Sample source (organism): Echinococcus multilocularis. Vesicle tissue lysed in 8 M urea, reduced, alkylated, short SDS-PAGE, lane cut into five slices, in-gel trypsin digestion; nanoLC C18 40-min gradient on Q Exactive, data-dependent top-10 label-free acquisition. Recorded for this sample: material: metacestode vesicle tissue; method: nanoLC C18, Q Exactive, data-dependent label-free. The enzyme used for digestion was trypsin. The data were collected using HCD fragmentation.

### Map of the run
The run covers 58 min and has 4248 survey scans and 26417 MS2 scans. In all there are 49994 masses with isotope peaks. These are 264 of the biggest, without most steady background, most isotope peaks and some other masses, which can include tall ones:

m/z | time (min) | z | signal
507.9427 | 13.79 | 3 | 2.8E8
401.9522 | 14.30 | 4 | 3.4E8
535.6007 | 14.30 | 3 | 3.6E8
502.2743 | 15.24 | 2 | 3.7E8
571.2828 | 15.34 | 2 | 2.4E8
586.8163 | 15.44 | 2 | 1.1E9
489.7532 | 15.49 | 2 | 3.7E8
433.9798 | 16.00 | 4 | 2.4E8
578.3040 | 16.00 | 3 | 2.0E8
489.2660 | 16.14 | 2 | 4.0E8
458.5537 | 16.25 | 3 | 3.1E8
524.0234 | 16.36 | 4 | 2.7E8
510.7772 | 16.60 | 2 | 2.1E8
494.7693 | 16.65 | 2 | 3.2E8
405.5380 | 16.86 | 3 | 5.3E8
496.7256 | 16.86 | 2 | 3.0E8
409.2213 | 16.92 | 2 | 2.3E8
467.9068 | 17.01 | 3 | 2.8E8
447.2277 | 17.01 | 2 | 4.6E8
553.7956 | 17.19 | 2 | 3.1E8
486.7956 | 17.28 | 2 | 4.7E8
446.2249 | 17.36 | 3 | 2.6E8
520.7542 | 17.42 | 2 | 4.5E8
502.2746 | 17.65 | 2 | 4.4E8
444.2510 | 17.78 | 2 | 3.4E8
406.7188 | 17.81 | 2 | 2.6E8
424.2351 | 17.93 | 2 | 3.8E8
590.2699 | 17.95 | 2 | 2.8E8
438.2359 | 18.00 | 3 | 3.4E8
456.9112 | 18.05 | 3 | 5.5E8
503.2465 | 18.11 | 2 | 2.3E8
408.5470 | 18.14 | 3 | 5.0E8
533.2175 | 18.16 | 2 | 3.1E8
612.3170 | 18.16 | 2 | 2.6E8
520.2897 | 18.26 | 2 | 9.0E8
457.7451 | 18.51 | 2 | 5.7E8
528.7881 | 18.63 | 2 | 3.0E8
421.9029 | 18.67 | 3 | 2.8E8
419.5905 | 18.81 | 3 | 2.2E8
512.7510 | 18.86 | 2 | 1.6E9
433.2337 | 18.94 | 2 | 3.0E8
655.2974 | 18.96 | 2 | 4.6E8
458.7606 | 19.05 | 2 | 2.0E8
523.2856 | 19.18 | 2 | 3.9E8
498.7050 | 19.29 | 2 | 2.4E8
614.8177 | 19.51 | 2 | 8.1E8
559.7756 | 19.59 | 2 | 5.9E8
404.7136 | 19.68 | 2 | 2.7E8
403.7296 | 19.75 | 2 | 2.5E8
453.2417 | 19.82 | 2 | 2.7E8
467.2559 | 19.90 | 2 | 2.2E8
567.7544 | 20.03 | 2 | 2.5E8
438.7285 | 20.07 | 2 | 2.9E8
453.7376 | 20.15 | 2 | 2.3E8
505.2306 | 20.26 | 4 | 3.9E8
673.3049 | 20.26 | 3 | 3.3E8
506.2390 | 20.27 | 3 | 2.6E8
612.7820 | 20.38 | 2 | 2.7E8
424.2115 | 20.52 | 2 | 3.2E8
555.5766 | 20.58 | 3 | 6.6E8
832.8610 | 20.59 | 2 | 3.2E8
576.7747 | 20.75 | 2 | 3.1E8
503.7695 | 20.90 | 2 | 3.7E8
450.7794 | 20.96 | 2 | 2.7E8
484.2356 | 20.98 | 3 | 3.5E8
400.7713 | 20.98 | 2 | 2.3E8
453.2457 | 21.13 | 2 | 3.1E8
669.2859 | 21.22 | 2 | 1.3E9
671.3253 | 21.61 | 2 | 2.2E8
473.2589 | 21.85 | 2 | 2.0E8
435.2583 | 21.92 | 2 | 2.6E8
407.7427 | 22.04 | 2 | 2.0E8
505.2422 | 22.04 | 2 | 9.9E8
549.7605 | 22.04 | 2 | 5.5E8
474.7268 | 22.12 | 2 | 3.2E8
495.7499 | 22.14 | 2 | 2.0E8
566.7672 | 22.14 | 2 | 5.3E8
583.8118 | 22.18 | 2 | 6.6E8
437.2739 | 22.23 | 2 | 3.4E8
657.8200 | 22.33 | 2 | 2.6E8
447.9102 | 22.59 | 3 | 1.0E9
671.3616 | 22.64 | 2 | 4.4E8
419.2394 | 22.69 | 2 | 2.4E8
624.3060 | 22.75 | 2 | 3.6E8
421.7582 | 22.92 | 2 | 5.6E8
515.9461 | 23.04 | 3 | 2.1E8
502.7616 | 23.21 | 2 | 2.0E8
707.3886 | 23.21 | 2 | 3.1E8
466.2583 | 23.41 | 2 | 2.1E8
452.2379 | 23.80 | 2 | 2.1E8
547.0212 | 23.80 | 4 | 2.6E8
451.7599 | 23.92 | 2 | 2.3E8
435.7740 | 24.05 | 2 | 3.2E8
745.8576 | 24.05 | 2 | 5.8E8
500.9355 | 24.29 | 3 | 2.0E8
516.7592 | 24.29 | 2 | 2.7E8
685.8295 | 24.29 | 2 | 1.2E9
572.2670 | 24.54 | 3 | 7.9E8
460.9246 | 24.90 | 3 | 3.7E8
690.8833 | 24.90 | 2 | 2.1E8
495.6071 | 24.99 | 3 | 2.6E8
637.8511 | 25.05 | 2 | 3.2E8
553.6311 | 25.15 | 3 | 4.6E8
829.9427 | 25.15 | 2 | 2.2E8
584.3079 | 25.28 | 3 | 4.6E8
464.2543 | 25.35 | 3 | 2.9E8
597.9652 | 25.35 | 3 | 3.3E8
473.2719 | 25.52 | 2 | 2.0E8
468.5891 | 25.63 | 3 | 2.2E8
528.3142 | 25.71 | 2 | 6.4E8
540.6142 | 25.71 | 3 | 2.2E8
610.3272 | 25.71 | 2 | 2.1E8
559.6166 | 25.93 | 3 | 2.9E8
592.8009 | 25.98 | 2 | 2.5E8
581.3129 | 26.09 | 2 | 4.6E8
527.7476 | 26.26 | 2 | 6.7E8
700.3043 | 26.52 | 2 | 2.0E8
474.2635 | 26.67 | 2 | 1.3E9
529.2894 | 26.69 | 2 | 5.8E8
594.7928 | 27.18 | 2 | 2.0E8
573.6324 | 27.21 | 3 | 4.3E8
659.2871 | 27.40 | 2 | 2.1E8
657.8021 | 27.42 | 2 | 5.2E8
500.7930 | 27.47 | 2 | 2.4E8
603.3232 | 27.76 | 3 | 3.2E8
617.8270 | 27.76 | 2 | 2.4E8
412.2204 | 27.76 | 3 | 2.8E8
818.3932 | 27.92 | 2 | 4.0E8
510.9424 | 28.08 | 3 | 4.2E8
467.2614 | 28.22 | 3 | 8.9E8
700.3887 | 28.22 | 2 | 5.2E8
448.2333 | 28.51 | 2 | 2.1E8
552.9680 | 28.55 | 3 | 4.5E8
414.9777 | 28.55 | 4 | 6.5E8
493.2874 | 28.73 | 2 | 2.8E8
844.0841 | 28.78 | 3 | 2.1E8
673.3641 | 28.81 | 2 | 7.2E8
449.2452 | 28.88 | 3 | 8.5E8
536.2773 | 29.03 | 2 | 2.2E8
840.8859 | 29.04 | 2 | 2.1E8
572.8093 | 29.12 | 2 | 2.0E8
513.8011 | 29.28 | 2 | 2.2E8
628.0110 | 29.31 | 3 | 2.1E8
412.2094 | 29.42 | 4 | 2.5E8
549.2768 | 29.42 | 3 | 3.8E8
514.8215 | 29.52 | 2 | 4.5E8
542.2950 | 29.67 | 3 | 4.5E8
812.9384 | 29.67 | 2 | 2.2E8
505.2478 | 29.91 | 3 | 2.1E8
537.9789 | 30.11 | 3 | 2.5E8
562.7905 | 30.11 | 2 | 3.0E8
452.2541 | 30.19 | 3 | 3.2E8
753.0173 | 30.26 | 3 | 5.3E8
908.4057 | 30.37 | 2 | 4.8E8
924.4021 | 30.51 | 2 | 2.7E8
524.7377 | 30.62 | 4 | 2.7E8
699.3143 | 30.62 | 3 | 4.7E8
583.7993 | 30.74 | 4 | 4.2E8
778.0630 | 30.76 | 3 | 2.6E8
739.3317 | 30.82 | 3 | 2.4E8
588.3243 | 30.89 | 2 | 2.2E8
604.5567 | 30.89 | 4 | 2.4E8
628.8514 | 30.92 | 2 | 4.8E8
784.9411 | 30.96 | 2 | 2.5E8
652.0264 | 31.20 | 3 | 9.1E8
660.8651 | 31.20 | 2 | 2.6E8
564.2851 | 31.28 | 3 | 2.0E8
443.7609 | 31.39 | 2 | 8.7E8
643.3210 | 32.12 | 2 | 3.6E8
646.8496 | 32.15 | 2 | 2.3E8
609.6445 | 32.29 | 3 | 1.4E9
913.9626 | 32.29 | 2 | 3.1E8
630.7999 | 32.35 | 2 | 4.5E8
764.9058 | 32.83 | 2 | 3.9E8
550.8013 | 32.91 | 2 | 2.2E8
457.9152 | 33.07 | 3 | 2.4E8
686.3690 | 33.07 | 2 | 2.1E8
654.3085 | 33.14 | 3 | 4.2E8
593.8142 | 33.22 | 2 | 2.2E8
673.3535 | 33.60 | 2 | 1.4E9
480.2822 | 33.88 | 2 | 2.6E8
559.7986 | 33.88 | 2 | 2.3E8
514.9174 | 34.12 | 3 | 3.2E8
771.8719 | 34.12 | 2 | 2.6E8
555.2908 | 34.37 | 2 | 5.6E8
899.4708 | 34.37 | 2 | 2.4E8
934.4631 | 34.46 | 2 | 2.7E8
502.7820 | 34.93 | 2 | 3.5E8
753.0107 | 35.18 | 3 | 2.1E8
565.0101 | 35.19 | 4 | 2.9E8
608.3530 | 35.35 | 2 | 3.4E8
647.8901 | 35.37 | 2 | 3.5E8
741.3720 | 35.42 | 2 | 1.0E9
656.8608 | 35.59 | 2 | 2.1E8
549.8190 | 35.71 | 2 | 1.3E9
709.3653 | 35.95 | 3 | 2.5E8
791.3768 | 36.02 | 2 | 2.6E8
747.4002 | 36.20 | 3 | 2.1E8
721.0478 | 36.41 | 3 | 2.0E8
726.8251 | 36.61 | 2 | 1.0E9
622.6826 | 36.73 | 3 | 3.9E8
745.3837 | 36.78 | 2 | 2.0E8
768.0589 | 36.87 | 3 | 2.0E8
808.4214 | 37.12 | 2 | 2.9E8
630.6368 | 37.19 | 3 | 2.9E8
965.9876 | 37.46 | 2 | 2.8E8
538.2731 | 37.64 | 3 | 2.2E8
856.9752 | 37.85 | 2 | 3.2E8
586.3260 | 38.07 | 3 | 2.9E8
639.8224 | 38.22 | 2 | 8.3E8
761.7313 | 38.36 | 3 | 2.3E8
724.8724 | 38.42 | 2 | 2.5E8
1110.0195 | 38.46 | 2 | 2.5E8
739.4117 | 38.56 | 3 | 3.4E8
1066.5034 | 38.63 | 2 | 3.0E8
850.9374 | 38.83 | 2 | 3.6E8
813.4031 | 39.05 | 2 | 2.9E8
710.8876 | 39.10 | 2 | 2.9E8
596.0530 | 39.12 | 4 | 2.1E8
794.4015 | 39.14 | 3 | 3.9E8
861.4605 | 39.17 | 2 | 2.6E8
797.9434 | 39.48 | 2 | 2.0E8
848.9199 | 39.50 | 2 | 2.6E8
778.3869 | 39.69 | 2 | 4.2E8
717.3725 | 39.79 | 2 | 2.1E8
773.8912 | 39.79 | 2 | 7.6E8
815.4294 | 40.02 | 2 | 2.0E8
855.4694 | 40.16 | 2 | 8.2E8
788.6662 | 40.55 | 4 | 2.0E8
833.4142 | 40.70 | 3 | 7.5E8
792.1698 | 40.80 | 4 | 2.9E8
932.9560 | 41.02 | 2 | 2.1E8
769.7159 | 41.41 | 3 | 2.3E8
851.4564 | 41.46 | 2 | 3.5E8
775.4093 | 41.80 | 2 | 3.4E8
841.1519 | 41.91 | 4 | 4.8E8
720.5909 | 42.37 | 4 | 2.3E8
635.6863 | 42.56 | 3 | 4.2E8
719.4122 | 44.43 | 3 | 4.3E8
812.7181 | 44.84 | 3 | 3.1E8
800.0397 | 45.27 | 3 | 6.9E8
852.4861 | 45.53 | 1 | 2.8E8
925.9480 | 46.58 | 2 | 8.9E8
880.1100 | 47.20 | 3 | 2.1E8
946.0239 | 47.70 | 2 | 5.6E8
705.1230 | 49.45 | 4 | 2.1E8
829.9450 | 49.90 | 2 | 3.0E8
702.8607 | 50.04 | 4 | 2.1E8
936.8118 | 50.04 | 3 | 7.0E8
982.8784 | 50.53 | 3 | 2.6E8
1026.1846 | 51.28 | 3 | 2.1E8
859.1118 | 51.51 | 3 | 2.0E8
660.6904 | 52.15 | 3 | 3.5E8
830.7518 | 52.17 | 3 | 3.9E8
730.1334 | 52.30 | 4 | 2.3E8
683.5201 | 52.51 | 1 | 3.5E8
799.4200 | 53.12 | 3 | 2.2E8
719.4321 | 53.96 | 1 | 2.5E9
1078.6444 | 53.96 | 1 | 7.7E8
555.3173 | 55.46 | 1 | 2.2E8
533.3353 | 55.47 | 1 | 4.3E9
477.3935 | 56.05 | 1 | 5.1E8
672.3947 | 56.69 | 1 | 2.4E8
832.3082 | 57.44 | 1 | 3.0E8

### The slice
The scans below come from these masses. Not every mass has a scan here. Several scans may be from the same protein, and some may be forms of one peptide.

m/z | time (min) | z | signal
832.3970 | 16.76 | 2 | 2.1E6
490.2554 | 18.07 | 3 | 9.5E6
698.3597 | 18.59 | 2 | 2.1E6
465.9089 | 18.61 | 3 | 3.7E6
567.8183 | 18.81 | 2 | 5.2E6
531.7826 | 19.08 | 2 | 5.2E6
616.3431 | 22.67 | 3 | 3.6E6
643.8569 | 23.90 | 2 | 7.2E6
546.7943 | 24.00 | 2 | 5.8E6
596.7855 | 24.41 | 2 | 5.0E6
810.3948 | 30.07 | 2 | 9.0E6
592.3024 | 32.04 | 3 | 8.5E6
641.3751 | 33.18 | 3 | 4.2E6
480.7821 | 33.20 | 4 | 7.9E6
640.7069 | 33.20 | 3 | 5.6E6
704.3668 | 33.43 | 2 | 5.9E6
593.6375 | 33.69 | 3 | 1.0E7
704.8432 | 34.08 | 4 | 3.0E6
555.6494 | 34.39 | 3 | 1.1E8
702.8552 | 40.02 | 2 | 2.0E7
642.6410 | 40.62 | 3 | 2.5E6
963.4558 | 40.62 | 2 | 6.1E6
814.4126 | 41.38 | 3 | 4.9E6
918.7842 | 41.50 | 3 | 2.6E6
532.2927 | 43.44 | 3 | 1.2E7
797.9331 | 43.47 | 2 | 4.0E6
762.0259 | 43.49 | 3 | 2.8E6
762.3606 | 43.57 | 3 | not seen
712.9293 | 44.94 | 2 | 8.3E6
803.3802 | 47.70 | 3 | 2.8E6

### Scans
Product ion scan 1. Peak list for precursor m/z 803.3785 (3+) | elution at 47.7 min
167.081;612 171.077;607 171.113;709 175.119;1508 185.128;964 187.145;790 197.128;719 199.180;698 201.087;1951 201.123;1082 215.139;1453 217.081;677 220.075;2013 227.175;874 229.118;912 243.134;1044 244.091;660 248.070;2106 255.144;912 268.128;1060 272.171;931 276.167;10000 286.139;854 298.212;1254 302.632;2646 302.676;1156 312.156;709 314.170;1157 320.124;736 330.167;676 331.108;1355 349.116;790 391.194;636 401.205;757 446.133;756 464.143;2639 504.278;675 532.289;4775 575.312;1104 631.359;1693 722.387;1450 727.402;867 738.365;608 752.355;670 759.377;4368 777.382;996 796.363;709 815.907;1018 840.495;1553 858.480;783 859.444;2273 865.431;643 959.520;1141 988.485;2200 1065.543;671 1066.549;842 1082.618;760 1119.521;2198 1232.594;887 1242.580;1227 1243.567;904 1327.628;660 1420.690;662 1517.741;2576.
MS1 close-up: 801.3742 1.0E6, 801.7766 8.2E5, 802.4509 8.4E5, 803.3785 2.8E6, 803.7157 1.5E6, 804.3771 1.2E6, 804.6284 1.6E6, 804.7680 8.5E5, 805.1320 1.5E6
Top hit: not identified

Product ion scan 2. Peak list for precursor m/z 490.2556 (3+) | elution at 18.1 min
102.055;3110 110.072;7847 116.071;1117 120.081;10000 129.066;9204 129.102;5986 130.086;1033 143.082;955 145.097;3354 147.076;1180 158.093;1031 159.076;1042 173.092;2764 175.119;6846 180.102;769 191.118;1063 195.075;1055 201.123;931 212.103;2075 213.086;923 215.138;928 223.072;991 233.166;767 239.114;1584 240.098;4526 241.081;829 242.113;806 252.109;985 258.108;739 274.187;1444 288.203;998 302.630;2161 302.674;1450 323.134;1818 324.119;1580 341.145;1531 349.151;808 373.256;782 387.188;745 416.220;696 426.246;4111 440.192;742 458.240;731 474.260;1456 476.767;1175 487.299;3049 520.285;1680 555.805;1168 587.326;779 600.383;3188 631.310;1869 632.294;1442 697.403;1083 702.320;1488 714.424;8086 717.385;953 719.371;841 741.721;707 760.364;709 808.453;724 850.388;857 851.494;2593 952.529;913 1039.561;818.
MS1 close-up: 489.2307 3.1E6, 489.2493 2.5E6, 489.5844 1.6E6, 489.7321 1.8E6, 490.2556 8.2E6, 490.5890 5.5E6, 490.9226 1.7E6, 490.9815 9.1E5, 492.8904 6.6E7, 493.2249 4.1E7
Top hit: EQTASTHNLNVVR
Match probability: 0.99
Not ruled out: none
From: Microtubule associated protein (EmuJ_000420000, A0A068XX55)
Assigned peaks:
- y6, 714.424
- imm(H), 110.072
- y1, 175.119
- b2-H2O, 240.098
- y7^2, 426.246
- int(TA-CO), 145.097
- y5, 600.383
- a1, 102.055
- y4, 487.299
- int(TA), 173.092
- y9^2, 520.285
- int(TH), 239.114
- b3-H2O, 341.145
- y2, 274.187
- y8^2, 476.767
- y10^2, 555.805
- y6-NH3, 697.403
- int(AS), 159.076
- y1-NH3, 158.093
- int(HN), 252.109
- y8, 952.529
- b2-NH3, 241.081
- y9, 1039.561
- y3, 373.256
- int(STHN), 440.192
- b2, 258.108

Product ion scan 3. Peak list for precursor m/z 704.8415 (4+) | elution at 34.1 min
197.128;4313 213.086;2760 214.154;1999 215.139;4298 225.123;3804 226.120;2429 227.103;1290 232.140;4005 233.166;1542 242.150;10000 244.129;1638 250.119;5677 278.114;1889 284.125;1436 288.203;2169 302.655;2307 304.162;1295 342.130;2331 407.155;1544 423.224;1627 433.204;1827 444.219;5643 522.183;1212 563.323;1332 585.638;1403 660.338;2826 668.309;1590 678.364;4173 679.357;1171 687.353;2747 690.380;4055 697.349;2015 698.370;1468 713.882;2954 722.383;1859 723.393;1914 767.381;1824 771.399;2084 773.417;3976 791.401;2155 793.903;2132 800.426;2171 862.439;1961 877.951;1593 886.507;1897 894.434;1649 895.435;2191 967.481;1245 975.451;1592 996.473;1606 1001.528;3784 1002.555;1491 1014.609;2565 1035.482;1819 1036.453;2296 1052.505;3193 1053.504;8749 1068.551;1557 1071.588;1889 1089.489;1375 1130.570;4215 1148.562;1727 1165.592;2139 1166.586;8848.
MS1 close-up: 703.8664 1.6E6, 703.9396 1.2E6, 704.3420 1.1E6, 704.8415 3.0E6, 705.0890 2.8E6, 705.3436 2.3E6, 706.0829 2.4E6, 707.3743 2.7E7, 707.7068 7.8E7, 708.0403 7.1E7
Top hit: GADKPLDYDNWDAPDEPVKPAVFEK
Match probability: 0.90
Not ruled out: none
From: Nuclear pore complex protein nup50 (EmuJ_000900500, A0A068YA04)
Assigned peaks:
- y12^2, 678.364
- y6, 690.380
- y13^2, 713.882
- y9, 1014.609
- b5-H2O^2, 226.120
- y14^2, 771.399
- b7, 697.349
- y3, 423.224
- b9, 975.451
- b10, 1089.489
- y10-H2O^2, 563.323

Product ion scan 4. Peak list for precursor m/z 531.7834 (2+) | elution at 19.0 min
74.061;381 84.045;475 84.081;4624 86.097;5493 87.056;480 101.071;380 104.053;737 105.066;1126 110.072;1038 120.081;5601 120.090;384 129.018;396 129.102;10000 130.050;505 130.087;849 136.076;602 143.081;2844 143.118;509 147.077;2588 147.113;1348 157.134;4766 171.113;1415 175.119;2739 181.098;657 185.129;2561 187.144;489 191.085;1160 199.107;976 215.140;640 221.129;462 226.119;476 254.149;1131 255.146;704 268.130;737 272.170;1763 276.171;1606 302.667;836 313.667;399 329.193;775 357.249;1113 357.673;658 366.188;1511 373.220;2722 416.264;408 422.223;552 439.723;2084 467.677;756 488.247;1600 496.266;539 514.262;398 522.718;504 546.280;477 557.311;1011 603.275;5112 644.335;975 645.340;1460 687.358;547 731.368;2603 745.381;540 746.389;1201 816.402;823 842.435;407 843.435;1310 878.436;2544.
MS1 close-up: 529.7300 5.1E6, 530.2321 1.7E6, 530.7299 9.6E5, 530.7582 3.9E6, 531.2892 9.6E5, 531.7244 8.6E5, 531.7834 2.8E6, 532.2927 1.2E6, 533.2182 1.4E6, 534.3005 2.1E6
Top hit: ALFKDDTPR
Match probability: 0.99
Not ruled out: none
From: Enoyl-[acyl-carrier-protein] reductase, mitochondrial (EmuJ_000727100, A0A068Y8Y4)
Assigned peaks:
- imm(F), 120.081
- imm(L/I), 86.097
- y5, 603.275
- a2, 157.134
- imm(K-NH3), 84.081
- y1, 175.119
- y3, 373.220
- y6, 731.368
- b2, 185.129
- y7, 878.436
- y7^2, 439.723
- y2, 272.170
- int(FK), 276.171
- y4, 488.247
- y6^2, 366.188
- int(TP-CO), 171.113
- b5-H2O, 557.311
- int(TP), 199.107
- y2-NH3, 255.146
- y6-NH3^2, 357.673
- int(TP-H2O), 181.098
- y8^2, 496.266
- imm(T), 74.061

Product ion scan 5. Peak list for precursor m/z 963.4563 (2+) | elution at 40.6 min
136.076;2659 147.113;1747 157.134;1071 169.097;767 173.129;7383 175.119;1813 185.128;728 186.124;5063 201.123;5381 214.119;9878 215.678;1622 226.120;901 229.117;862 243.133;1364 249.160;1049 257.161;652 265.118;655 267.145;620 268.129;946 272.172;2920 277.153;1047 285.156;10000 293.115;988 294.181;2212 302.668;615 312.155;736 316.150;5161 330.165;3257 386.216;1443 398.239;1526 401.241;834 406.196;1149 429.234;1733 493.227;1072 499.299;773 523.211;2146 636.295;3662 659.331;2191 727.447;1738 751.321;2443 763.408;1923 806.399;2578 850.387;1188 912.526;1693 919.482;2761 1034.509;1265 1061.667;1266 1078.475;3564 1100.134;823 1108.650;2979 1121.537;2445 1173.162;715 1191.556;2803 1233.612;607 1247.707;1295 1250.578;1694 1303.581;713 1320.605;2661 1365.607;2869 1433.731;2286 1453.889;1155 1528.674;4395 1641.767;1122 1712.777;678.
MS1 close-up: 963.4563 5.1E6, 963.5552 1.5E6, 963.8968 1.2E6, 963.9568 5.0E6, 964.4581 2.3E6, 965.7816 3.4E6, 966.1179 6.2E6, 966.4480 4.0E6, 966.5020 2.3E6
Top hit: NVAIYDESDLFC(+57.02)LNPR
Match probability: 0.99
Not ruled out: none
From: Enoyl-[acyl-carrier-protein] reductase, mitochondrial (EmuJ_000727100, A0A068Y8Y4)
Assigned peaks:
- b3, 285.156
- b2, 214.119
- int(DL-CO), 201.123
- int(SDL), 316.150
- a2, 186.124
- y12, 1528.674
- y2, 272.172
- y11, 1365.607
- y7, 919.482
- imm(Y), 136.076
- y6, 806.399
- y9, 1121.537
- y5, 659.331
- y1, 175.119
- y10, 1250.578
- b4, 398.239
- y3, 386.216
- y8, 1034.509
- y13, 1641.767
- int(AI-CO), 157.134
- int(IY-CO), 249.160
- int(IY), 277.153
- b3-NH3, 268.129
- int(DL), 229.117
- y4, 499.299
- int(AI), 185.128
- a3, 257.161
- b3-H2O, 267.145

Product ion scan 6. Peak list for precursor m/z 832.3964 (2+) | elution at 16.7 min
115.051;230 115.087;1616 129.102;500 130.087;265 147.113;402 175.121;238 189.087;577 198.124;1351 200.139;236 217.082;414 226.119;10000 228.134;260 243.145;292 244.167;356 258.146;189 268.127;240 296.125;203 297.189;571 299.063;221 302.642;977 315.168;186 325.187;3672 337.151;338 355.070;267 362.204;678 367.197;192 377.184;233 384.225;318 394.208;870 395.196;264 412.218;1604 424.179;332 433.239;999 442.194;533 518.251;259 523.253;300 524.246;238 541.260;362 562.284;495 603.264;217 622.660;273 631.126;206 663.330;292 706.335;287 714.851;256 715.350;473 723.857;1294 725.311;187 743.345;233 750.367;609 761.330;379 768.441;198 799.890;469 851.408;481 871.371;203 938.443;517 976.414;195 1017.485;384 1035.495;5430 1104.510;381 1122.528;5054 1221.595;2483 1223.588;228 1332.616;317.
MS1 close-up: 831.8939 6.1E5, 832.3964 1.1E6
Top hit: SEPQVSPSTSTEASQK isolated at M+1
Match probability: 0.99
Not ruled out: none
From: Microtubule associated protein (EmuJ_000420000, A0A068XX55)
Assigned peaks:
- int(PQ), 226.119
- y10, 1035.495
- y11, 1122.528
- int(PQV), 325.187
- y12, 1221.595
- int(PQVS), 412.218
- int(PQ-CO), 198.124
- y14^2, 723.857
- y4, 433.239
- y3, 362.204
- y7, 750.367
- a2, 189.087
- b4, 442.194
- y9, 938.443
- y1-H2O, 129.102
- y5, 562.284
- y8, 851.408
- y14-NH3^2, 715.350
- b2, 217.082
- y1, 147.113
- y10-H2O, 1017.485
- y11-H2O, 1104.510
- b5, 541.260
- b4-H2O, 424.179
- b5-H2O, 523.253
- y6, 663.330
- y1-NH3, 130.087
- int(QV), 228.134
- y10^2, 518.251
- y14-H2O^2, 714.851
- int(QV-CO), 200.139
- int(PSTSTE), 603.264
- b3-H2O, 296.125
- y2-NH3, 258.146
- int(QVS), 315.168

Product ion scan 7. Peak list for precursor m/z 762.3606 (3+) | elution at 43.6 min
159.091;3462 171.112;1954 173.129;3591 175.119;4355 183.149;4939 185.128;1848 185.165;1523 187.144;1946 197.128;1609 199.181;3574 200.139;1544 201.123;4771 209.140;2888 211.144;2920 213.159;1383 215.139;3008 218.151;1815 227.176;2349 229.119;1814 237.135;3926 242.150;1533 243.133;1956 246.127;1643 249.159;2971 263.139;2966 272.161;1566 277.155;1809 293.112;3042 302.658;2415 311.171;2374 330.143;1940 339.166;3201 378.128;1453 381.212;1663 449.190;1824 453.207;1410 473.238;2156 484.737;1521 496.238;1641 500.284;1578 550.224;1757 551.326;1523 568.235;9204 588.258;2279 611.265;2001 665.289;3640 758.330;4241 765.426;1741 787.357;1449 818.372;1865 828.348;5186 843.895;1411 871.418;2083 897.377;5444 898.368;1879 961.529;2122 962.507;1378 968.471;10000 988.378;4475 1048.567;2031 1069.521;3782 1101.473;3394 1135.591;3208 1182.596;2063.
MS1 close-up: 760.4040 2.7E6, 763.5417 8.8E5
Top hit: HVSEDPYC(+57.02)ILTPIFDDYAK isolated at M+2
Match probability: 0.99
Not ruled out: none
From: Nuclear pore complex protein nup50 (EmuJ_000900500, A0A068YA04)
Assigned peaks:
- y8, 968.471
- b5, 568.235
- b7, 828.348
- int(PI-CO), 183.149
- y2-NH3, 201.123
- b8, 988.378
- y6, 758.330
- b2, 237.135
- y9, 1069.521
- b6, 665.289
- int(IL-CO), 199.181
- b9, 1101.473
- int(LT), 215.139
- int(PI), 211.144
- a2, 209.140
- int(IL), 227.176
- int(PIFD), 473.238
- y7, 871.418
- y10, 1182.596
- y5, 611.265
- int(LT-CO), 187.144
- y2, 218.151
- b5-H2O, 550.224
- y3, 381.212
- y4, 496.238
- int(LT-H2O), 197.128
- y2-H2O, 200.139
- y8^2, 484.737
- int(FDD), 378.128
- b4, 453.207

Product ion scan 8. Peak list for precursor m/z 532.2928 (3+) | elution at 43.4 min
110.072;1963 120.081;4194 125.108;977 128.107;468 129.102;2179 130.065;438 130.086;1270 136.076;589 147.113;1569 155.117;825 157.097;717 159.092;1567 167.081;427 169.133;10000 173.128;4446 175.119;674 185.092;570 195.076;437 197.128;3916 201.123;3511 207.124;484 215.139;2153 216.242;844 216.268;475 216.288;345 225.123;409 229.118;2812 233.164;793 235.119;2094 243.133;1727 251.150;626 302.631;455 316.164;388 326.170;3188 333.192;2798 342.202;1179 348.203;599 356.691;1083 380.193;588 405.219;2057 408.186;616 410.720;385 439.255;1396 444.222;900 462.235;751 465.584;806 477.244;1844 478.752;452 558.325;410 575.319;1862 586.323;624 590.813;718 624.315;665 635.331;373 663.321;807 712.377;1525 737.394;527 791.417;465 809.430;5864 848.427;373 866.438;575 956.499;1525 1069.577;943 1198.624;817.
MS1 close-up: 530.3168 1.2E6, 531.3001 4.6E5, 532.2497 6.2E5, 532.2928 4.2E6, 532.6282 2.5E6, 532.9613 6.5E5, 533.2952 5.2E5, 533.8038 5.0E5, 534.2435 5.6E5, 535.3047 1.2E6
Top hit: LSPVELFPHLEWK
Match probability: 0.99
Not ruled out: none
From: Enoyl-[acyl-carrier-protein] reductase, mitochondrial (EmuJ_000727100, A0A068Y8Y4)
Assigned peaks:
- int(PV-CO), 169.133
- y6, 809.430
- a2, 173.128
- imm(F), 120.081
- int(PV), 197.128
- b2, 201.123
- int(PVE), 326.170
- int(VE), 229.118
- y2, 333.192
- y1-H2O, 129.102
- int(EL-CO), 215.139
- int(PH), 235.119
- y6^2, 405.219
- imm(H), 110.072
- y4, 575.319
- int(PHLE), 477.244
- int(EL), 243.133
- y1, 147.113
- imm(W), 159.092
- y5, 712.377
- y7, 956.499
- int(PVEL), 439.255
- y1-NH3, 130.086
- int(VEL), 342.202
- y5^2, 356.691
- y8, 1069.577
- y3-H2O, 444.222
- y9, 1198.624
- int(PHLEW), 663.321
- y11^3, 465.584
- y3, 462.235
- y9-H2O^2, 590.813
- int(SP-CO), 157.097
- int(HL), 251.150
- int(PVELF), 586.323
- int(PHL), 348.203
- int(HLE), 380.193
- int(SP), 185.092
- int(PH-CO), 207.124
- y6-H2O, 791.417
- y7^2, 478.752
- int(SP-H2O), 167.081
- int(EL-H2O), 225.123
- y2-NH3, 316.164

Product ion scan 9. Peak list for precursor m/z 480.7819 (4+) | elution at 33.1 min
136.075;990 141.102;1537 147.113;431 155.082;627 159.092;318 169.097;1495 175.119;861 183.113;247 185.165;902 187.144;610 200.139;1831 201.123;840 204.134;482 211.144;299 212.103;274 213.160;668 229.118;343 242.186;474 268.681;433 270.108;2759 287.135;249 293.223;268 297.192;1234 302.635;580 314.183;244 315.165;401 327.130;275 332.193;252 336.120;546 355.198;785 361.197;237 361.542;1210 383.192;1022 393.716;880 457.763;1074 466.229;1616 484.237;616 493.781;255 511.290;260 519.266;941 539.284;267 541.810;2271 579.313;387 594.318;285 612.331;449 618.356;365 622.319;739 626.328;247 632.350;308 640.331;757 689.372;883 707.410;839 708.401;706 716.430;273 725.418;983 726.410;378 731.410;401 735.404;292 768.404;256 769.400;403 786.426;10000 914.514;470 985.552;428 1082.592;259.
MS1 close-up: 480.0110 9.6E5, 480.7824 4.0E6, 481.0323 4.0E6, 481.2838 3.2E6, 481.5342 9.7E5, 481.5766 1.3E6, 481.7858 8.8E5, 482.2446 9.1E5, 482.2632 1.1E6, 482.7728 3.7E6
Top hit: LKPGDLTIPAKPGLGTWR
Match probability: 0.98
Not ruled out: none
From: Enoyl-[acyl-carrier-protein] reductase, mitochondrial (EmuJ_000727100, A0A068Y8Y4)
Assigned peaks:
- y7, 786.426
- int(PGD), 270.108
- y10^2, 541.810
- int(AK), 200.139
- int(PA-CO), 141.102
- int(PA), 169.097
- int(PAK), 297.192
- y10^3, 361.542
- y8^2, 457.763
- int(PGDL), 383.192
- b7, 725.418
- y4, 519.266
- y6, 689.372
- y7^2, 393.716
- y1, 175.119
- int(DL-CO), 201.123
- b7-H2O, 707.410
- int(PG), 155.082
- int(PGDLT), 484.237
- b2, 242.186
- y8, 914.514
- y9, 985.552
- y7-NH3, 769.400
- int(DL), 229.118
- imm(W), 159.092
- y5, 632.350
- int(IP), 211.144
- b5, 511.290
- y2, 361.197

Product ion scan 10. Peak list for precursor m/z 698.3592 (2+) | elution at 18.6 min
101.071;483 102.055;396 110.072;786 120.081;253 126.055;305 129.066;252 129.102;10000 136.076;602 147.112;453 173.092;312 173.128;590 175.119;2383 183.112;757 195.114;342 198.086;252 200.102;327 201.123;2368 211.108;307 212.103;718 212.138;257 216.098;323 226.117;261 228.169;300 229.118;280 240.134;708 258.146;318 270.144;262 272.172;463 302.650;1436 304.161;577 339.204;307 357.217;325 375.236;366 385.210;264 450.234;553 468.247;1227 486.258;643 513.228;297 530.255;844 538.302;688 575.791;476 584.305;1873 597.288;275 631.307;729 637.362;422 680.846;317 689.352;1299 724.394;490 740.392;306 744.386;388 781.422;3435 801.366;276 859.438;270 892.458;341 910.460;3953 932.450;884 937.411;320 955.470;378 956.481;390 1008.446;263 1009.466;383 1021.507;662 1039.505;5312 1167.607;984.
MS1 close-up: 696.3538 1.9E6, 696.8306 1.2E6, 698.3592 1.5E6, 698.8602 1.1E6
Top hit: EVKEEGSVYTVR
Match probability: 0.99
Not ruled out: none
From: Nuclear pore complex protein nup50 (EmuJ_000900500, A0A068YA04)
Assigned peaks:
- y9, 1039.505
- y8, 910.460
- y7, 781.422
- y1, 175.119
- a2, 201.123
- y10^2, 584.305
- parent-H2O^2, 689.352
- b4-H2O, 468.247
- y10, 1167.607
- int(KE-H2O), 240.134
- y4, 538.302
- y9-H2O, 1021.507
- b4, 486.258
- imm(Y), 136.076
- y6, 724.394
- y10-NH3^2, 575.791
- y5, 637.362
- a1, 102.055
- y3, 375.236
- y8-H2O, 892.458
- b3, 357.217
- int(KE), 258.146
- b2-H2O, 211.108
- b3-H2O, 339.204
- int(VK), 228.169
- b2, 229.118
- b5-H2O, 597.288

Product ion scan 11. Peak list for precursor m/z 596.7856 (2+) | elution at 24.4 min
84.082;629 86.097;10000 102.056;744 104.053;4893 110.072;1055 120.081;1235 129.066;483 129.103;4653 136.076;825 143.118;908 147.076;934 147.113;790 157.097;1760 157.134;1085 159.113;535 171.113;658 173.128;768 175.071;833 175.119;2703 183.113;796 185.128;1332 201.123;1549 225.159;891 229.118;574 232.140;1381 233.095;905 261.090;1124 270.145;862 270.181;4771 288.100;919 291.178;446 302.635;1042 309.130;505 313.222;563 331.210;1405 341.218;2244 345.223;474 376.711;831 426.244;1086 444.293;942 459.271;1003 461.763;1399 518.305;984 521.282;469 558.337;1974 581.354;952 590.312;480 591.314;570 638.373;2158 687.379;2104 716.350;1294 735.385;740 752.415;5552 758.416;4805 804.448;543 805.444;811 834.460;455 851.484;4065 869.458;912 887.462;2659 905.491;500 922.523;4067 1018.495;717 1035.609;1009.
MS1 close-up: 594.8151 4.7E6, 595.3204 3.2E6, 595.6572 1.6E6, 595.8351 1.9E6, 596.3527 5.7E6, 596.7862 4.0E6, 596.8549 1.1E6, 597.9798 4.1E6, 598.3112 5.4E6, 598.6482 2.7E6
Top hit: SSMEAEVNGLR
Match probability: 0.99
Not ruled out: none
From: Microtubule associated protein (EmuJ_000420000, A0A068XX55)
Assigned peaks:
- imm(L/I), 86.097
- imm(M), 104.053
- y7, 758.416
- y1, 175.119
- y8, 887.462
- y6, 687.379
- y5, 558.337
- y4, 459.271
- a2, 147.076
- b3-H2O, 288.100
- y8-H2O, 869.458
- b2, 175.071
- imm(E), 102.056
- y9, 1018.495
- y3, 345.223

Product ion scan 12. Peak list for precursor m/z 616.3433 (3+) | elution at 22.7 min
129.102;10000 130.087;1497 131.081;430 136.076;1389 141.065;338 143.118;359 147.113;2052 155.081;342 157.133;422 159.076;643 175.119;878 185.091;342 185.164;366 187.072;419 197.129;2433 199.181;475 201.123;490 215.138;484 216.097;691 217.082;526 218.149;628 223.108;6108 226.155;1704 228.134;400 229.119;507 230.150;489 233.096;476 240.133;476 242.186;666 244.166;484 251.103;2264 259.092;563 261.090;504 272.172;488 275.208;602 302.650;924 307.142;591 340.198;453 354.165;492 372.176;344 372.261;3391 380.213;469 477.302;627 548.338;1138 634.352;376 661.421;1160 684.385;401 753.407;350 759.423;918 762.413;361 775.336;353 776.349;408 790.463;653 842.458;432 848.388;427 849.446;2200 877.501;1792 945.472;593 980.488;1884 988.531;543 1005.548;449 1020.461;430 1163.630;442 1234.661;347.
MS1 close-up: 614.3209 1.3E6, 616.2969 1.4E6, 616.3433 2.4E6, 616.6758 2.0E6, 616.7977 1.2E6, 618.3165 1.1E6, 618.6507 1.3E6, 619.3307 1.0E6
Top hit: LKEELASAQSELATTKK
Match probability: 0.99
Not ruled out: none
From: Microtubule associated protein (EmuJ_000420000, A0A068XX55)
Assigned peaks:
- y1-H2O, 129.102
- y1, 147.113
- y8, 877.501
- y1-NH3, 130.087
- y6, 661.421
- y5, 548.338
- b2, 242.186
- y7, 790.463
- y4, 477.302
- y2, 275.208
- y9-NH3, 988.531
- int(EEL-H2O), 354.165
- y4-H2O^2, 230.150
- y9, 1005.548
- y11, 1163.630
- b8, 842.458
- b6, 684.385
- b7-H2O, 753.407
- y12, 1234.661
- int(EEL), 372.176

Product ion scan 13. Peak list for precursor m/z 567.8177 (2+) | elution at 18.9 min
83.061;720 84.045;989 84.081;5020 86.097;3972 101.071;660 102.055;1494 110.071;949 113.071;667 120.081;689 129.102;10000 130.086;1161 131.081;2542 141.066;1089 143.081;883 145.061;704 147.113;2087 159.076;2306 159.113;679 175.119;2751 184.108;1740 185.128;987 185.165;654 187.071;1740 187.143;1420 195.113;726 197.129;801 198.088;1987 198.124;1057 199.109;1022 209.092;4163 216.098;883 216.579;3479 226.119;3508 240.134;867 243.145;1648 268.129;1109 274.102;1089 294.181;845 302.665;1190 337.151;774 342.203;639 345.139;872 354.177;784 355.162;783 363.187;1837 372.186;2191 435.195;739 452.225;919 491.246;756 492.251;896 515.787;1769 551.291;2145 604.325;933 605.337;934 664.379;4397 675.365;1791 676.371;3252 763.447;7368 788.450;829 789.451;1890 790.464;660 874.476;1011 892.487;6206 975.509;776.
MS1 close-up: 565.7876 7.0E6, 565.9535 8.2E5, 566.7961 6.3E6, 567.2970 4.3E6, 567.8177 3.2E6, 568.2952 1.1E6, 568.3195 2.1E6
Top hit: NKEVLVNYR
Match probability: 0.99
Not ruled out: none
From: Enoyl-[acyl-carrier-protein] reductase, mitochondrial (EmuJ_000727100, A0A068Y8Y4)
Assigned peaks:
- y6, 763.447
- y7, 892.487
- imm(K-NH3), 84.081
- y5, 664.379
- imm(L/I), 86.097
- b2-NH3, 226.119
- y1, 175.119
- b3, 372.186
- y4, 551.291
- b2, 243.145
- imm(E), 102.055
- y7-H2O, 874.476
- imm(E-H2O), 84.045
- y3, 452.225
- b3-H2O, 354.177
- b3-NH3, 355.162
- y3-NH3, 435.195
- b6^2, 342.203

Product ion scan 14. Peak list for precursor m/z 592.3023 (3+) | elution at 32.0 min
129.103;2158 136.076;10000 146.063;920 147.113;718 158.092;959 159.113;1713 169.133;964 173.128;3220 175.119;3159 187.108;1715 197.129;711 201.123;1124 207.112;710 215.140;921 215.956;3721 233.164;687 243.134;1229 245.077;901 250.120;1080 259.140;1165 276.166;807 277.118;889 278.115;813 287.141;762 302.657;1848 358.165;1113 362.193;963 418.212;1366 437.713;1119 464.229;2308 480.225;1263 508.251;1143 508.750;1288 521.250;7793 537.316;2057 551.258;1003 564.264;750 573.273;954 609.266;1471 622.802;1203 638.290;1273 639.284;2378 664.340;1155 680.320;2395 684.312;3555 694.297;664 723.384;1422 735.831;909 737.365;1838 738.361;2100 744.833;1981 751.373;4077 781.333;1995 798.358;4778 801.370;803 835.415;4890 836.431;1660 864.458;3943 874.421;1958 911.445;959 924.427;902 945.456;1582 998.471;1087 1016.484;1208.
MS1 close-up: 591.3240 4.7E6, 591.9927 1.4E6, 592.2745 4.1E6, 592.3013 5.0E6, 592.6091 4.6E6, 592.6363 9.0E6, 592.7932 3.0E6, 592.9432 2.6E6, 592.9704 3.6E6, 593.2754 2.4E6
Top hit: SLDQHGLLINYGGMTR
Match probability: 0.99
Not ruled out: none
From: Enoyl-[acyl-carrier-protein] reductase, mitochondrial (EmuJ_000727100, A0A068Y8Y4)
Assigned peaks:
- imm(Y), 136.076
- y5, 521.250
- y7, 798.358
- b7, 751.373
- b8, 864.458
- y6, 684.312
- a2, 173.128
- y1, 175.119
- y4, 464.229
- y7-NH3, 781.333
- b6, 638.290
- y2-NH3, 259.140
- b2, 201.123
- int(NY-CO), 250.120
- y8, 911.445
- y1-NH3, 158.092
- int(NY), 278.115
- y2, 276.166

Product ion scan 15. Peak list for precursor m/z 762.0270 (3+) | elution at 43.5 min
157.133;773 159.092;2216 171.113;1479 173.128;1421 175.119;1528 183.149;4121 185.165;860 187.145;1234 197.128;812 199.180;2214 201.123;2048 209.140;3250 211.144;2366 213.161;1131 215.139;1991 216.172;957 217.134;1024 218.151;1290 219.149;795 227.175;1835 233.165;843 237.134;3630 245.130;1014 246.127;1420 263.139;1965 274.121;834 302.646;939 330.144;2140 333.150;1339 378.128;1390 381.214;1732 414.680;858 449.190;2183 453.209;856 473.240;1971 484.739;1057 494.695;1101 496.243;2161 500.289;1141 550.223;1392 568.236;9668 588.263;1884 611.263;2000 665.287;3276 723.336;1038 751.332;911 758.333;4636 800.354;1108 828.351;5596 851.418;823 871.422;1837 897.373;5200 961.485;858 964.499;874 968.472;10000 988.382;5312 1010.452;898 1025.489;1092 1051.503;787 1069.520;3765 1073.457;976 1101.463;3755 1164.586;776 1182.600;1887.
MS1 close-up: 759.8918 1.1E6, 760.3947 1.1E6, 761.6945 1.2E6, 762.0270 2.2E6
Top hit: HVSEDPYC(+57.02)ILTPIFDDYAK isolated at M+1
Match probability: 0.99
Not ruled out: none
From: Nuclear pore complex protein nup50 (EmuJ_000900500, A0A068YA04)
Assigned peaks:
- y8, 968.472
- b5, 568.236
- b7, 828.351
- b8, 988.382
- y6, 758.333
- int(PI-CO), 183.149
- y9, 1069.520
- b9, 1101.463
- b2, 237.134
- b6, 665.287
- a2, 209.140
- int(PI), 211.144
- int(IL-CO), 199.180
- y4, 496.243
- y2-NH3, 201.123
- y5, 611.263
- int(LT), 215.139
- int(PIFD), 473.240
- y10, 1182.600
- int(PIFDD), 588.263
- y7, 871.422
- int(IL), 227.175
- y3, 381.214
- int(C(+57.02)I-CO), 246.127
- b5-H2O, 550.223
- int(FDD), 378.128
- b6^2, 333.150
- y2, 218.151
- int(LT-CO), 187.145
- a7, 800.354
- b8^2, 494.695
- y8^2, 484.739
- int(PIFDDY), 751.332
- b7^2, 414.680
- b4, 453.209
- int(C(+57.02)I), 274.121
- int(LT-H2O), 197.128
- y9-H2O, 1051.503
- y10-H2O, 1164.586

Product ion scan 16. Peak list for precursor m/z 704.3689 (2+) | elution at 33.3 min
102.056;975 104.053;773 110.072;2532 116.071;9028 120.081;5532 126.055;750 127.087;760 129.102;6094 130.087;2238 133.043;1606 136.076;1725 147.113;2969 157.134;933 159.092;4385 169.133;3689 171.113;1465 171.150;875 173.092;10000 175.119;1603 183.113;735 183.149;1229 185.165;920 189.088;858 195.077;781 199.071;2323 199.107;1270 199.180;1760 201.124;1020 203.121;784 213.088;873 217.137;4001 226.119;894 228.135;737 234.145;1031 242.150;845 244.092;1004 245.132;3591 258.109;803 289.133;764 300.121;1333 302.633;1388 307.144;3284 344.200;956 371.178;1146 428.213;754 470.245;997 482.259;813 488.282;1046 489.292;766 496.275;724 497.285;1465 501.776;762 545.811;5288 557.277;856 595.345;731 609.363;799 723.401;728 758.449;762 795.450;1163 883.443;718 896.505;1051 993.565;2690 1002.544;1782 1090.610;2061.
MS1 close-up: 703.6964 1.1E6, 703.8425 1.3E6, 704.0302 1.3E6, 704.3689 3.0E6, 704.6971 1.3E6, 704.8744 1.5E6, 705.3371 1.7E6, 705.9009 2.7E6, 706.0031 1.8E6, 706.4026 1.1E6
Top hit: DTTPPTSIITFSK
Match probability: 0.99
Not ruled out: none
From: Nuclear pore complex protein nup50 (EmuJ_000900500, A0A068YA04)
Assigned peaks:
- y1-H2O, 129.102
- imm(F), 120.081
- y10^2, 545.811
- y1, 147.113
- y9, 993.565
- b2-H2O, 199.071
- y1-NH3, 130.087
- y10, 1090.610
- y9^2, 497.285
- b3-H2O, 300.121
- y7, 795.450
- y8, 896.505
- y9-H2O^2, 488.282
- y2, 234.145
- a2, 189.088
- y4, 482.259
- int(PPTSII), 609.363
- y5, 595.345
- int(PPTSI), 496.275

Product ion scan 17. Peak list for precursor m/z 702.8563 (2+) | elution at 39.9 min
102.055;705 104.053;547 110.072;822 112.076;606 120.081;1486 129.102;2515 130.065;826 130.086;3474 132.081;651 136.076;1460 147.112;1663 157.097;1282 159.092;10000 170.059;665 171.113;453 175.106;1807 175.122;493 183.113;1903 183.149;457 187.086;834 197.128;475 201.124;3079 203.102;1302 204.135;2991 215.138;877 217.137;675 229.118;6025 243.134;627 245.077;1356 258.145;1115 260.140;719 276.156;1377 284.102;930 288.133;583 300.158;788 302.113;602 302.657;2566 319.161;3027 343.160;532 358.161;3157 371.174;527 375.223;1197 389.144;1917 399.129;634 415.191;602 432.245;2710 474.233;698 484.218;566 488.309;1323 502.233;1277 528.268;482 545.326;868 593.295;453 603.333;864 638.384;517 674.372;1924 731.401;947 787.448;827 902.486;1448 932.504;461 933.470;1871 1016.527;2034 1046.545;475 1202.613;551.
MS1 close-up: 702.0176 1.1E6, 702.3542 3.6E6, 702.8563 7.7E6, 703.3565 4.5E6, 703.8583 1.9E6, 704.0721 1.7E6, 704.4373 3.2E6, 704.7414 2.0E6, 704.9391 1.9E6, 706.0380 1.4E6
Top hit: LDELSDWIIDGK isolated at M+1
Match probability: 0.99
Not ruled out: none
From: Enoyl-[acyl-carrier-protein] reductase, mitochondrial (EmuJ_000727100, A0A068Y8Y4)
Assigned peaks:
- imm(W), 159.092
- b2, 229.118
- y1-NH3, 130.086
- b3, 358.161
- a2, 201.124
- y3, 319.161
- y2, 204.135
- y4, 432.245
- y1-H2O, 129.102
- int(SDW), 389.144
- y8, 933.470
- y1, 147.112
- int(DE), 245.077
- y6, 731.401
- int(EL-CO), 215.138
- y5, 545.326
- imm(E), 102.055
- int(EL), 243.134
- int(DW), 302.113
- y9, 1046.545

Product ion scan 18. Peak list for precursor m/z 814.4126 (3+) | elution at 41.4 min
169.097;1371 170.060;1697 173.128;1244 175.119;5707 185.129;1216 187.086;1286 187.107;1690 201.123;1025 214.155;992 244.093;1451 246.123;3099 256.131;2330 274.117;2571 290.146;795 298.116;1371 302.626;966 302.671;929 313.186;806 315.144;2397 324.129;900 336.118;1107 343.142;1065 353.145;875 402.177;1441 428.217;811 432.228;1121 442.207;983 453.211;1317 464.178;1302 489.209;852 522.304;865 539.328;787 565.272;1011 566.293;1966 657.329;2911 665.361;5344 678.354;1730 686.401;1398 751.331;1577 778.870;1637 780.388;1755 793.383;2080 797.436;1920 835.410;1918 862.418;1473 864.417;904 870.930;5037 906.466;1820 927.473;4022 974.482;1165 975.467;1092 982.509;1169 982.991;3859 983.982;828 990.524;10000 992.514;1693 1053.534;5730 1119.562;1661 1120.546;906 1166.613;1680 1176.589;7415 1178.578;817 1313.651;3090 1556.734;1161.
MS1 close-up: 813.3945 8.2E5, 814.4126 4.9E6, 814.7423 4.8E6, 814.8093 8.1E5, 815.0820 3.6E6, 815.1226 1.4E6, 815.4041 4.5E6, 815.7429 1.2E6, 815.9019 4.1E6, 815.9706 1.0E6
Top hit: VSSWQIALNEHGEPLDVLYDR
Match probability: 0.90
Not ruled out: none
From: Enoyl-[acyl-carrier-protein] reductase, mitochondrial (EmuJ_000727100, A0A068Y8Y4)
Assigned peaks:
- y8, 990.524
- y10, 1176.589
- y1, 175.119
- y5, 665.361
- y15^2, 870.930
- y16^2, 927.473
- y17-NH3^2, 982.991
- int(SW-CO), 246.123
- y11, 1313.651
- y11^2, 657.329
- int(SW), 274.117
- int(WQ), 315.144
- b3-H2O, 256.131
- y4, 566.293
- y14^2, 835.410
- y6, 780.388
- b2, 187.107
- y9, 1119.562
- y13^2, 778.870
- y15-NH3^2, 862.418
- int(NE), 244.093
- int(SWQ), 402.177
- b2-H2O, 169.097
- y3, 453.211
- int(IA), 185.129
- y13, 1556.734
- b4-H2O, 442.207
- int(EHG), 324.129
- int(SSWQ), 489.209
- int(QIA), 313.186
- y2, 290.146

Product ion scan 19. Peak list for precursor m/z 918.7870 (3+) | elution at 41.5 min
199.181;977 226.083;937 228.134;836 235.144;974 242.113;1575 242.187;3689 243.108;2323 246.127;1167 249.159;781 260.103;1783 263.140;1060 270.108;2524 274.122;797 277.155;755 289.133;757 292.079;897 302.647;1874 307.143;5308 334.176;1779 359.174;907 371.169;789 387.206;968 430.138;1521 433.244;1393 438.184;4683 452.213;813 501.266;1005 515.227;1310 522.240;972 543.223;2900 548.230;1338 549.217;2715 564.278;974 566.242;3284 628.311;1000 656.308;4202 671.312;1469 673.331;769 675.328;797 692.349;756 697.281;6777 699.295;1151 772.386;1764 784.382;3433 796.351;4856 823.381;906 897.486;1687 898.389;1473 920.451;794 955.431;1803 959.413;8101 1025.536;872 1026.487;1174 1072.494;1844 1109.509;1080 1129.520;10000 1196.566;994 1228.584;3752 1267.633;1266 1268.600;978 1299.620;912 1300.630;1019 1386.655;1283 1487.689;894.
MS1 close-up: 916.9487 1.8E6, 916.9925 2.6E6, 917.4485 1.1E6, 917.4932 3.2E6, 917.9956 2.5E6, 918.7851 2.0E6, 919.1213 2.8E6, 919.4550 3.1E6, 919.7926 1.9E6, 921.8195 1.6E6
Top hit: LKPGDC(+57.02)LIQNGATSAVGIYVMQMC(+57.02)K
Match probability: 0.99
Not ruled out: none
From: Enoyl-[acyl-carrier-protein] reductase, mitochondrial (EmuJ_000727100, A0A068Y8Y4)
Assigned peaks:
- y9, 1129.520
- y7, 959.413
- y5, 697.281
- y2, 307.143
- y6, 796.351
- y3, 438.184
- int(PGDC(+57.02)LI), 656.308
- y10, 1228.584
- b2, 242.187
- y4, 566.242
- int(PGDC(+57.02)L), 543.223
- y4-NH3, 549.217
- int(PGD), 270.108
- int(QN), 243.108
- y8, 1072.494
- int(GIY), 334.176
- b8, 897.486
- int(PGDC(+57.02)), 430.138
- b6, 671.312
- int(VGIY), 433.244
- y4-H2O, 548.230
- y12, 1386.655
- b12, 1267.633
- int(C(+57.02)L-CO), 246.127
- int(YV), 263.140
- y11+i, 1300.630
- int(YV-CO), 235.144
- int(YVMQ), 522.240
- int(C(+57.02)LI), 387.206
- y11, 1299.620
- int(VMQ), 359.174
- int(MC(+57.02)), 292.079
- y13, 1487.689
- b9, 1025.536
- int(AVG), 228.134
- int(C(+57.02)L), 274.122
- int(QNGA), 371.169
- int(IY-CO), 249.159
- y2-H2O, 289.133
- int(IY), 277.155

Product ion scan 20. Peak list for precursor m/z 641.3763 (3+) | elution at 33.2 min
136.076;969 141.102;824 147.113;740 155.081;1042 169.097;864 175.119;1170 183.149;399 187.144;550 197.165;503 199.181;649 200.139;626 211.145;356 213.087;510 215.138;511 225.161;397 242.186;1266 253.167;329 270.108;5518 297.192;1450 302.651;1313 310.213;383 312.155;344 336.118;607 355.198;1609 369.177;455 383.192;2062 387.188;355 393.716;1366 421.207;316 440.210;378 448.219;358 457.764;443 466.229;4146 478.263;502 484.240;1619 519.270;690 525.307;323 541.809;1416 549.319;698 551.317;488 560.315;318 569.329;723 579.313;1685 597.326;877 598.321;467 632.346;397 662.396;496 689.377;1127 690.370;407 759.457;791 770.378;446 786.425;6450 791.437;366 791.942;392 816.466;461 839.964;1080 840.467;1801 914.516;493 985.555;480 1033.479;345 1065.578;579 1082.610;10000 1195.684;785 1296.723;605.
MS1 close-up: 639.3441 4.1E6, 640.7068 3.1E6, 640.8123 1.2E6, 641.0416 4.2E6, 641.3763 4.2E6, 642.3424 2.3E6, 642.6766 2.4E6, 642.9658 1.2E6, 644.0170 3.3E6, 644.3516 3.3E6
Top hit: LKPGDLTIPAKPGLGTWR isolated at M+2
Match probability: 0.99
Not ruled out: none
From: Enoyl-[acyl-carrier-protein] reductase, mitochondrial (EmuJ_000727100, A0A068Y8Y4)
Assigned peaks:
- y10, 1082.610
- y7, 786.425
- int(PGD), 270.108
- int(PGDL), 383.192
- y16^2+i, 840.467
- int(PGDLT), 484.240
- int(PAK), 297.192
- y10^2, 541.809
- y7^2, 393.716
- b2, 242.186
- y1, 175.119
- y6, 689.377
- y16^2, 839.964
- int(PG), 155.081
- int(PGDLTI), 597.326
- int(PA), 169.097
- int(PA-CO), 141.102
- y11, 1195.684
- y4, 519.270
- int(AK), 200.139
- y12, 1296.723
- y10-NH3, 1065.578
- int(LT-CO), 187.144
- int(LT), 215.138
- y8, 914.516
- y9, 985.555
- y8^2, 457.764
- int(IP-CO), 183.149
- b2-NH3, 225.161
- y5, 632.346
- y15^2+i, 791.942
- y15^2, 791.437
- int(IP), 211.145
- int(GDLT), 387.188
- y16^3, 560.315

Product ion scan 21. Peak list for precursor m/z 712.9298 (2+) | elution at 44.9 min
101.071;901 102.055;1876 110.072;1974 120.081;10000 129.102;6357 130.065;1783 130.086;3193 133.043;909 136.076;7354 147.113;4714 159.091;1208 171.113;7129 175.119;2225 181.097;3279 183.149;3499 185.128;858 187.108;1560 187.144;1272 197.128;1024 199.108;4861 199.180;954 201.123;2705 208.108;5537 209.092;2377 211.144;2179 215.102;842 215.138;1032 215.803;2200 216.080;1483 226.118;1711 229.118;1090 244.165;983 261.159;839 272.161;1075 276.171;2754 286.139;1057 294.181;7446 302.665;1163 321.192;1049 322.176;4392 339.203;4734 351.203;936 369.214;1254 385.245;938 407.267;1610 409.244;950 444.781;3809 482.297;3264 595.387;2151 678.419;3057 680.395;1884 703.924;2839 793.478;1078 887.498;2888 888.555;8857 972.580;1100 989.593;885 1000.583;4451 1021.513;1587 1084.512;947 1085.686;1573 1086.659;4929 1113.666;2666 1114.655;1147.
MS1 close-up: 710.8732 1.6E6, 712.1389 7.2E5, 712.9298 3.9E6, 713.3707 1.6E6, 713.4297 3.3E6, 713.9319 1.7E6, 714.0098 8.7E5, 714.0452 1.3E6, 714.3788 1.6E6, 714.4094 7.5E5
Top hit: QPIPTPISALIFK
Match probability: 0.99
Not ruled out: none
From: Enoyl-[acyl-carrier-protein] reductase, mitochondrial (EmuJ_000727100, A0A068Y8Y4)
Assigned peaks:
- imm(F), 120.081
- y8, 888.555
- y2, 294.181
- int(PT-CO), 171.113
- y1-H2O, 129.102
- b2-H2O, 208.108
- y10, 1086.659
- int(PT), 199.108
- b3, 339.203
- y1, 147.113
- b10-H2O, 1000.583
- b3-NH3, 322.176
- y8^2, 444.781
- int(PI-CO), 183.149
- int(PT-H2O), 181.097
- int(PISAL), 482.297
- y1-NH3, 130.086
- y6, 678.419
- b9-H2O, 887.498
- parent-H2O^2, 703.924
- y2-H2O, 276.171
- int(IS), 201.123
- b11-H2O, 1113.666
- b2-NH3, 209.092
- int(PI), 211.144
- b2, 226.118
- y3, 407.267
- int(PISA), 369.214
- b11-NH3, 1114.655
- y9-NH3, 972.580
- int(ISA), 272.161
- b3-H2O, 321.192
- int(PIPT), 409.244
- int(ISAL), 385.245
- a1, 101.071
- int(AL), 185.128
- int(IF), 261.159

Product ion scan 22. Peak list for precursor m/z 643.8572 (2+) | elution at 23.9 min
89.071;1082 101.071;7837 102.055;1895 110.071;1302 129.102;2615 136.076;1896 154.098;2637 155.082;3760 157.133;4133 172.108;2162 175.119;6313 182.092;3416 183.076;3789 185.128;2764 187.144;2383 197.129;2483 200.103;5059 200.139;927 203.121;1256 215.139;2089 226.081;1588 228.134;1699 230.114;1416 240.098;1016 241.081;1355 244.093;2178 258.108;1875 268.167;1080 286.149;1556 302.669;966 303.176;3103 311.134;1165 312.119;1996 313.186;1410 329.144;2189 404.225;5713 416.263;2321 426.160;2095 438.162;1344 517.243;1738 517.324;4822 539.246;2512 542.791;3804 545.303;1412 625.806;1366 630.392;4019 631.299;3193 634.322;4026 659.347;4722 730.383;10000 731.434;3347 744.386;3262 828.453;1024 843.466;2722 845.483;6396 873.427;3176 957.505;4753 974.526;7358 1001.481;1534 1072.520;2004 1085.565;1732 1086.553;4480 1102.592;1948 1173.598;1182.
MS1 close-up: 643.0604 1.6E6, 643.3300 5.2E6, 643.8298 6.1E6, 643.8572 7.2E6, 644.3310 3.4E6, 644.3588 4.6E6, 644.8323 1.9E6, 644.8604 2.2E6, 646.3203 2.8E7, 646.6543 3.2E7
Top hit: LAQENTLLTQR
Match probability: 0.99
Not ruled out: none
From: Microtubule associated protein (EmuJ_000420000, A0A068XX55)
Assigned peaks:
- imm(Q), 101.071
- y8, 974.526
- y7, 845.483
- y1, 175.119
- y3, 404.225
- y8-NH3, 957.505
- a2, 157.133
- y5, 630.392
- y9-H2O^2, 542.791
- y6, 731.434
- y2, 303.176
- b2, 185.128
- b5-NH3, 539.246
- int(AQE), 329.144
- y9, 1102.592
- imm(E), 102.055
- y9-NH3, 1085.565
- y2-NH3, 286.149
- b3, 313.186
- int(AQE-H2O), 311.134
- y7-NH3, 828.453
Likely co-fragmented peptide: ITAQEINPNMR, 2+, precursor 643.83. Ions: b2 215.139, y5 631.299, y6 744.386, y7 873.427, y8 1001.481, y9 1072.520

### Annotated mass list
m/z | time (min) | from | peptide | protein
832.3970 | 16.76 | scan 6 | SEPQVSPSTSTEASQK isolated at M+1 | Microtubule associated protein (A0A068XX55)
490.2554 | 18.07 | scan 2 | EQTASTHNLNVVR | Microtubule associated protein (A0A068XX55)
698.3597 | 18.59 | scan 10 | EVKEEGSVYTVR | Nuclear pore complex protein nup50 (A0A068YA04)
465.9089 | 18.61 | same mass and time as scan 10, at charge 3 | EVKEEGSVYTVR | Nuclear pore complex protein nup50 (A0A068YA04)
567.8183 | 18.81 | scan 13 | NKEVLVNYR | Enoyl-[acyl-carrier-protein] reductase, mitochondrial (A0A068Y8Y4)
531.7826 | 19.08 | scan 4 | ALFKDDTPR | Enoyl-[acyl-carrier-protein] reductase, mitochondrial (A0A068Y8Y4)
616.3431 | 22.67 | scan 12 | LKEELASAQSELATTKK | Microtubule associated protein (A0A068XX55)
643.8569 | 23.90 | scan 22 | LAQENTLLTQR | Microtubule associated protein (A0A068XX55)
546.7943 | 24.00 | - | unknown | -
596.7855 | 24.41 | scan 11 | SSMEAEVNGLR | Microtubule associated protein (A0A068XX55)
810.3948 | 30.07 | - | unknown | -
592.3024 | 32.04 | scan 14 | SLDQHGLLINYGGMTR | Enoyl-[acyl-carrier-protein] reductase, mitochondrial (A0A068Y8Y4)
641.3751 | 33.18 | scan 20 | LKPGDLTIPAKPGLGTWR isolated at M+2 | Enoyl-[acyl-carrier-protein] reductase, mitochondrial (A0A068Y8Y4)
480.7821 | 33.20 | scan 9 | LKPGDLTIPAKPGLGTWR | Enoyl-[acyl-carrier-protein] reductase, mitochondrial (A0A068Y8Y4)
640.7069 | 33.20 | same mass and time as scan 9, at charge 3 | LKPGDLTIPAKPGLGTWR | Enoyl-[acyl-carrier-protein] reductase, mitochondrial (A0A068Y8Y4)
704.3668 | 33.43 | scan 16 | DTTPPTSIITFSK | Nuclear pore complex protein nup50 (A0A068YA04)
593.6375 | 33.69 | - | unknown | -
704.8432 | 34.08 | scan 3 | GADKPLDYDNWDAPDEPVKPAVFEK | Nuclear pore complex protein nup50 (A0A068YA04)
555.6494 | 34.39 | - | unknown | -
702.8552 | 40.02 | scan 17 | LDELSDWIIDGK isolated at M+1 | Enoyl-[acyl-carrier-protein] reductase, mitochondrial (A0A068Y8Y4)
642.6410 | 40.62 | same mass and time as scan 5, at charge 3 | NVAIYDESDLFC(+57.02)LNPR | Enoyl-[acyl-carrier-protein] reductase, mitochondrial (A0A068Y8Y4)
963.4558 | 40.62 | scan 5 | NVAIYDESDLFC(+57.02)LNPR | Enoyl-[acyl-carrier-protein] reductase, mitochondrial (A0A068Y8Y4)
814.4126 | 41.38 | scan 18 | VSSWQIALNEHGEPLDVLYDR | Enoyl-[acyl-carrier-protein] reductase, mitochondrial (A0A068Y8Y4)
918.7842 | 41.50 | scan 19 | LKPGDC(+57.02)LIQNGATSAVGIYVMQMC(+57.02)K | Enoyl-[acyl-carrier-protein] reductase, mitochondrial (A0A068Y8Y4)
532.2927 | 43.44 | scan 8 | LSPVELFPHLEWK | Enoyl-[acyl-carrier-protein] reductase, mitochondrial (A0A068Y8Y4)
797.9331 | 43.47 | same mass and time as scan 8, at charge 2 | LSPVELFPHLEWK | Enoyl-[acyl-carrier-protein] reductase, mitochondrial (A0A068Y8Y4)
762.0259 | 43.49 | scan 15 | HVSEDPYC(+57.02)ILTPIFDDYAK isolated at M+1 | Nuclear pore complex protein nup50 (A0A068YA04)
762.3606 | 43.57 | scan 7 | HVSEDPYC(+57.02)ILTPIFDDYAK isolated at M+2 | Nuclear pore complex protein nup50 (A0A068YA04)
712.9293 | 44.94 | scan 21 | QPIPTPISALIFK | Enoyl-[acyl-carrier-protein] reductase, mitochondrial (A0A068Y8Y4)
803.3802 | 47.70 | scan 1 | unknown | -

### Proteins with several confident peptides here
- Scans 2, 6, 11, 12 and 22: 5 peptides of Microtubule associated protein (EmuJ_000420000, A0A068XX55). These scans cover residues 265-280, 342-352, 473-496 and 516-532 of its 741 residues.
- Scans 3, 7, 10, 15 and 16: 4 peptides of Nuclear pore complex protein nup50 (EmuJ_000900500, A0A068YA04). These scans cover residues 5-29, 70-82, 108-126 and 266-277 of its 393 residues.
- Scans 4, 5, 8, 9, 13, 14, 17, 18, 19, 20 and 21: 10 peptides of Enoyl-[acyl-carrier-protein] reductase, mitochondrial (EmuJ_000727100, A0A068Y8Y4). These scans cover residues 20-40, 49-57, 101-134, 160-184, 254-282, 308-319, 322-334 and 340-348 of its 362 residues.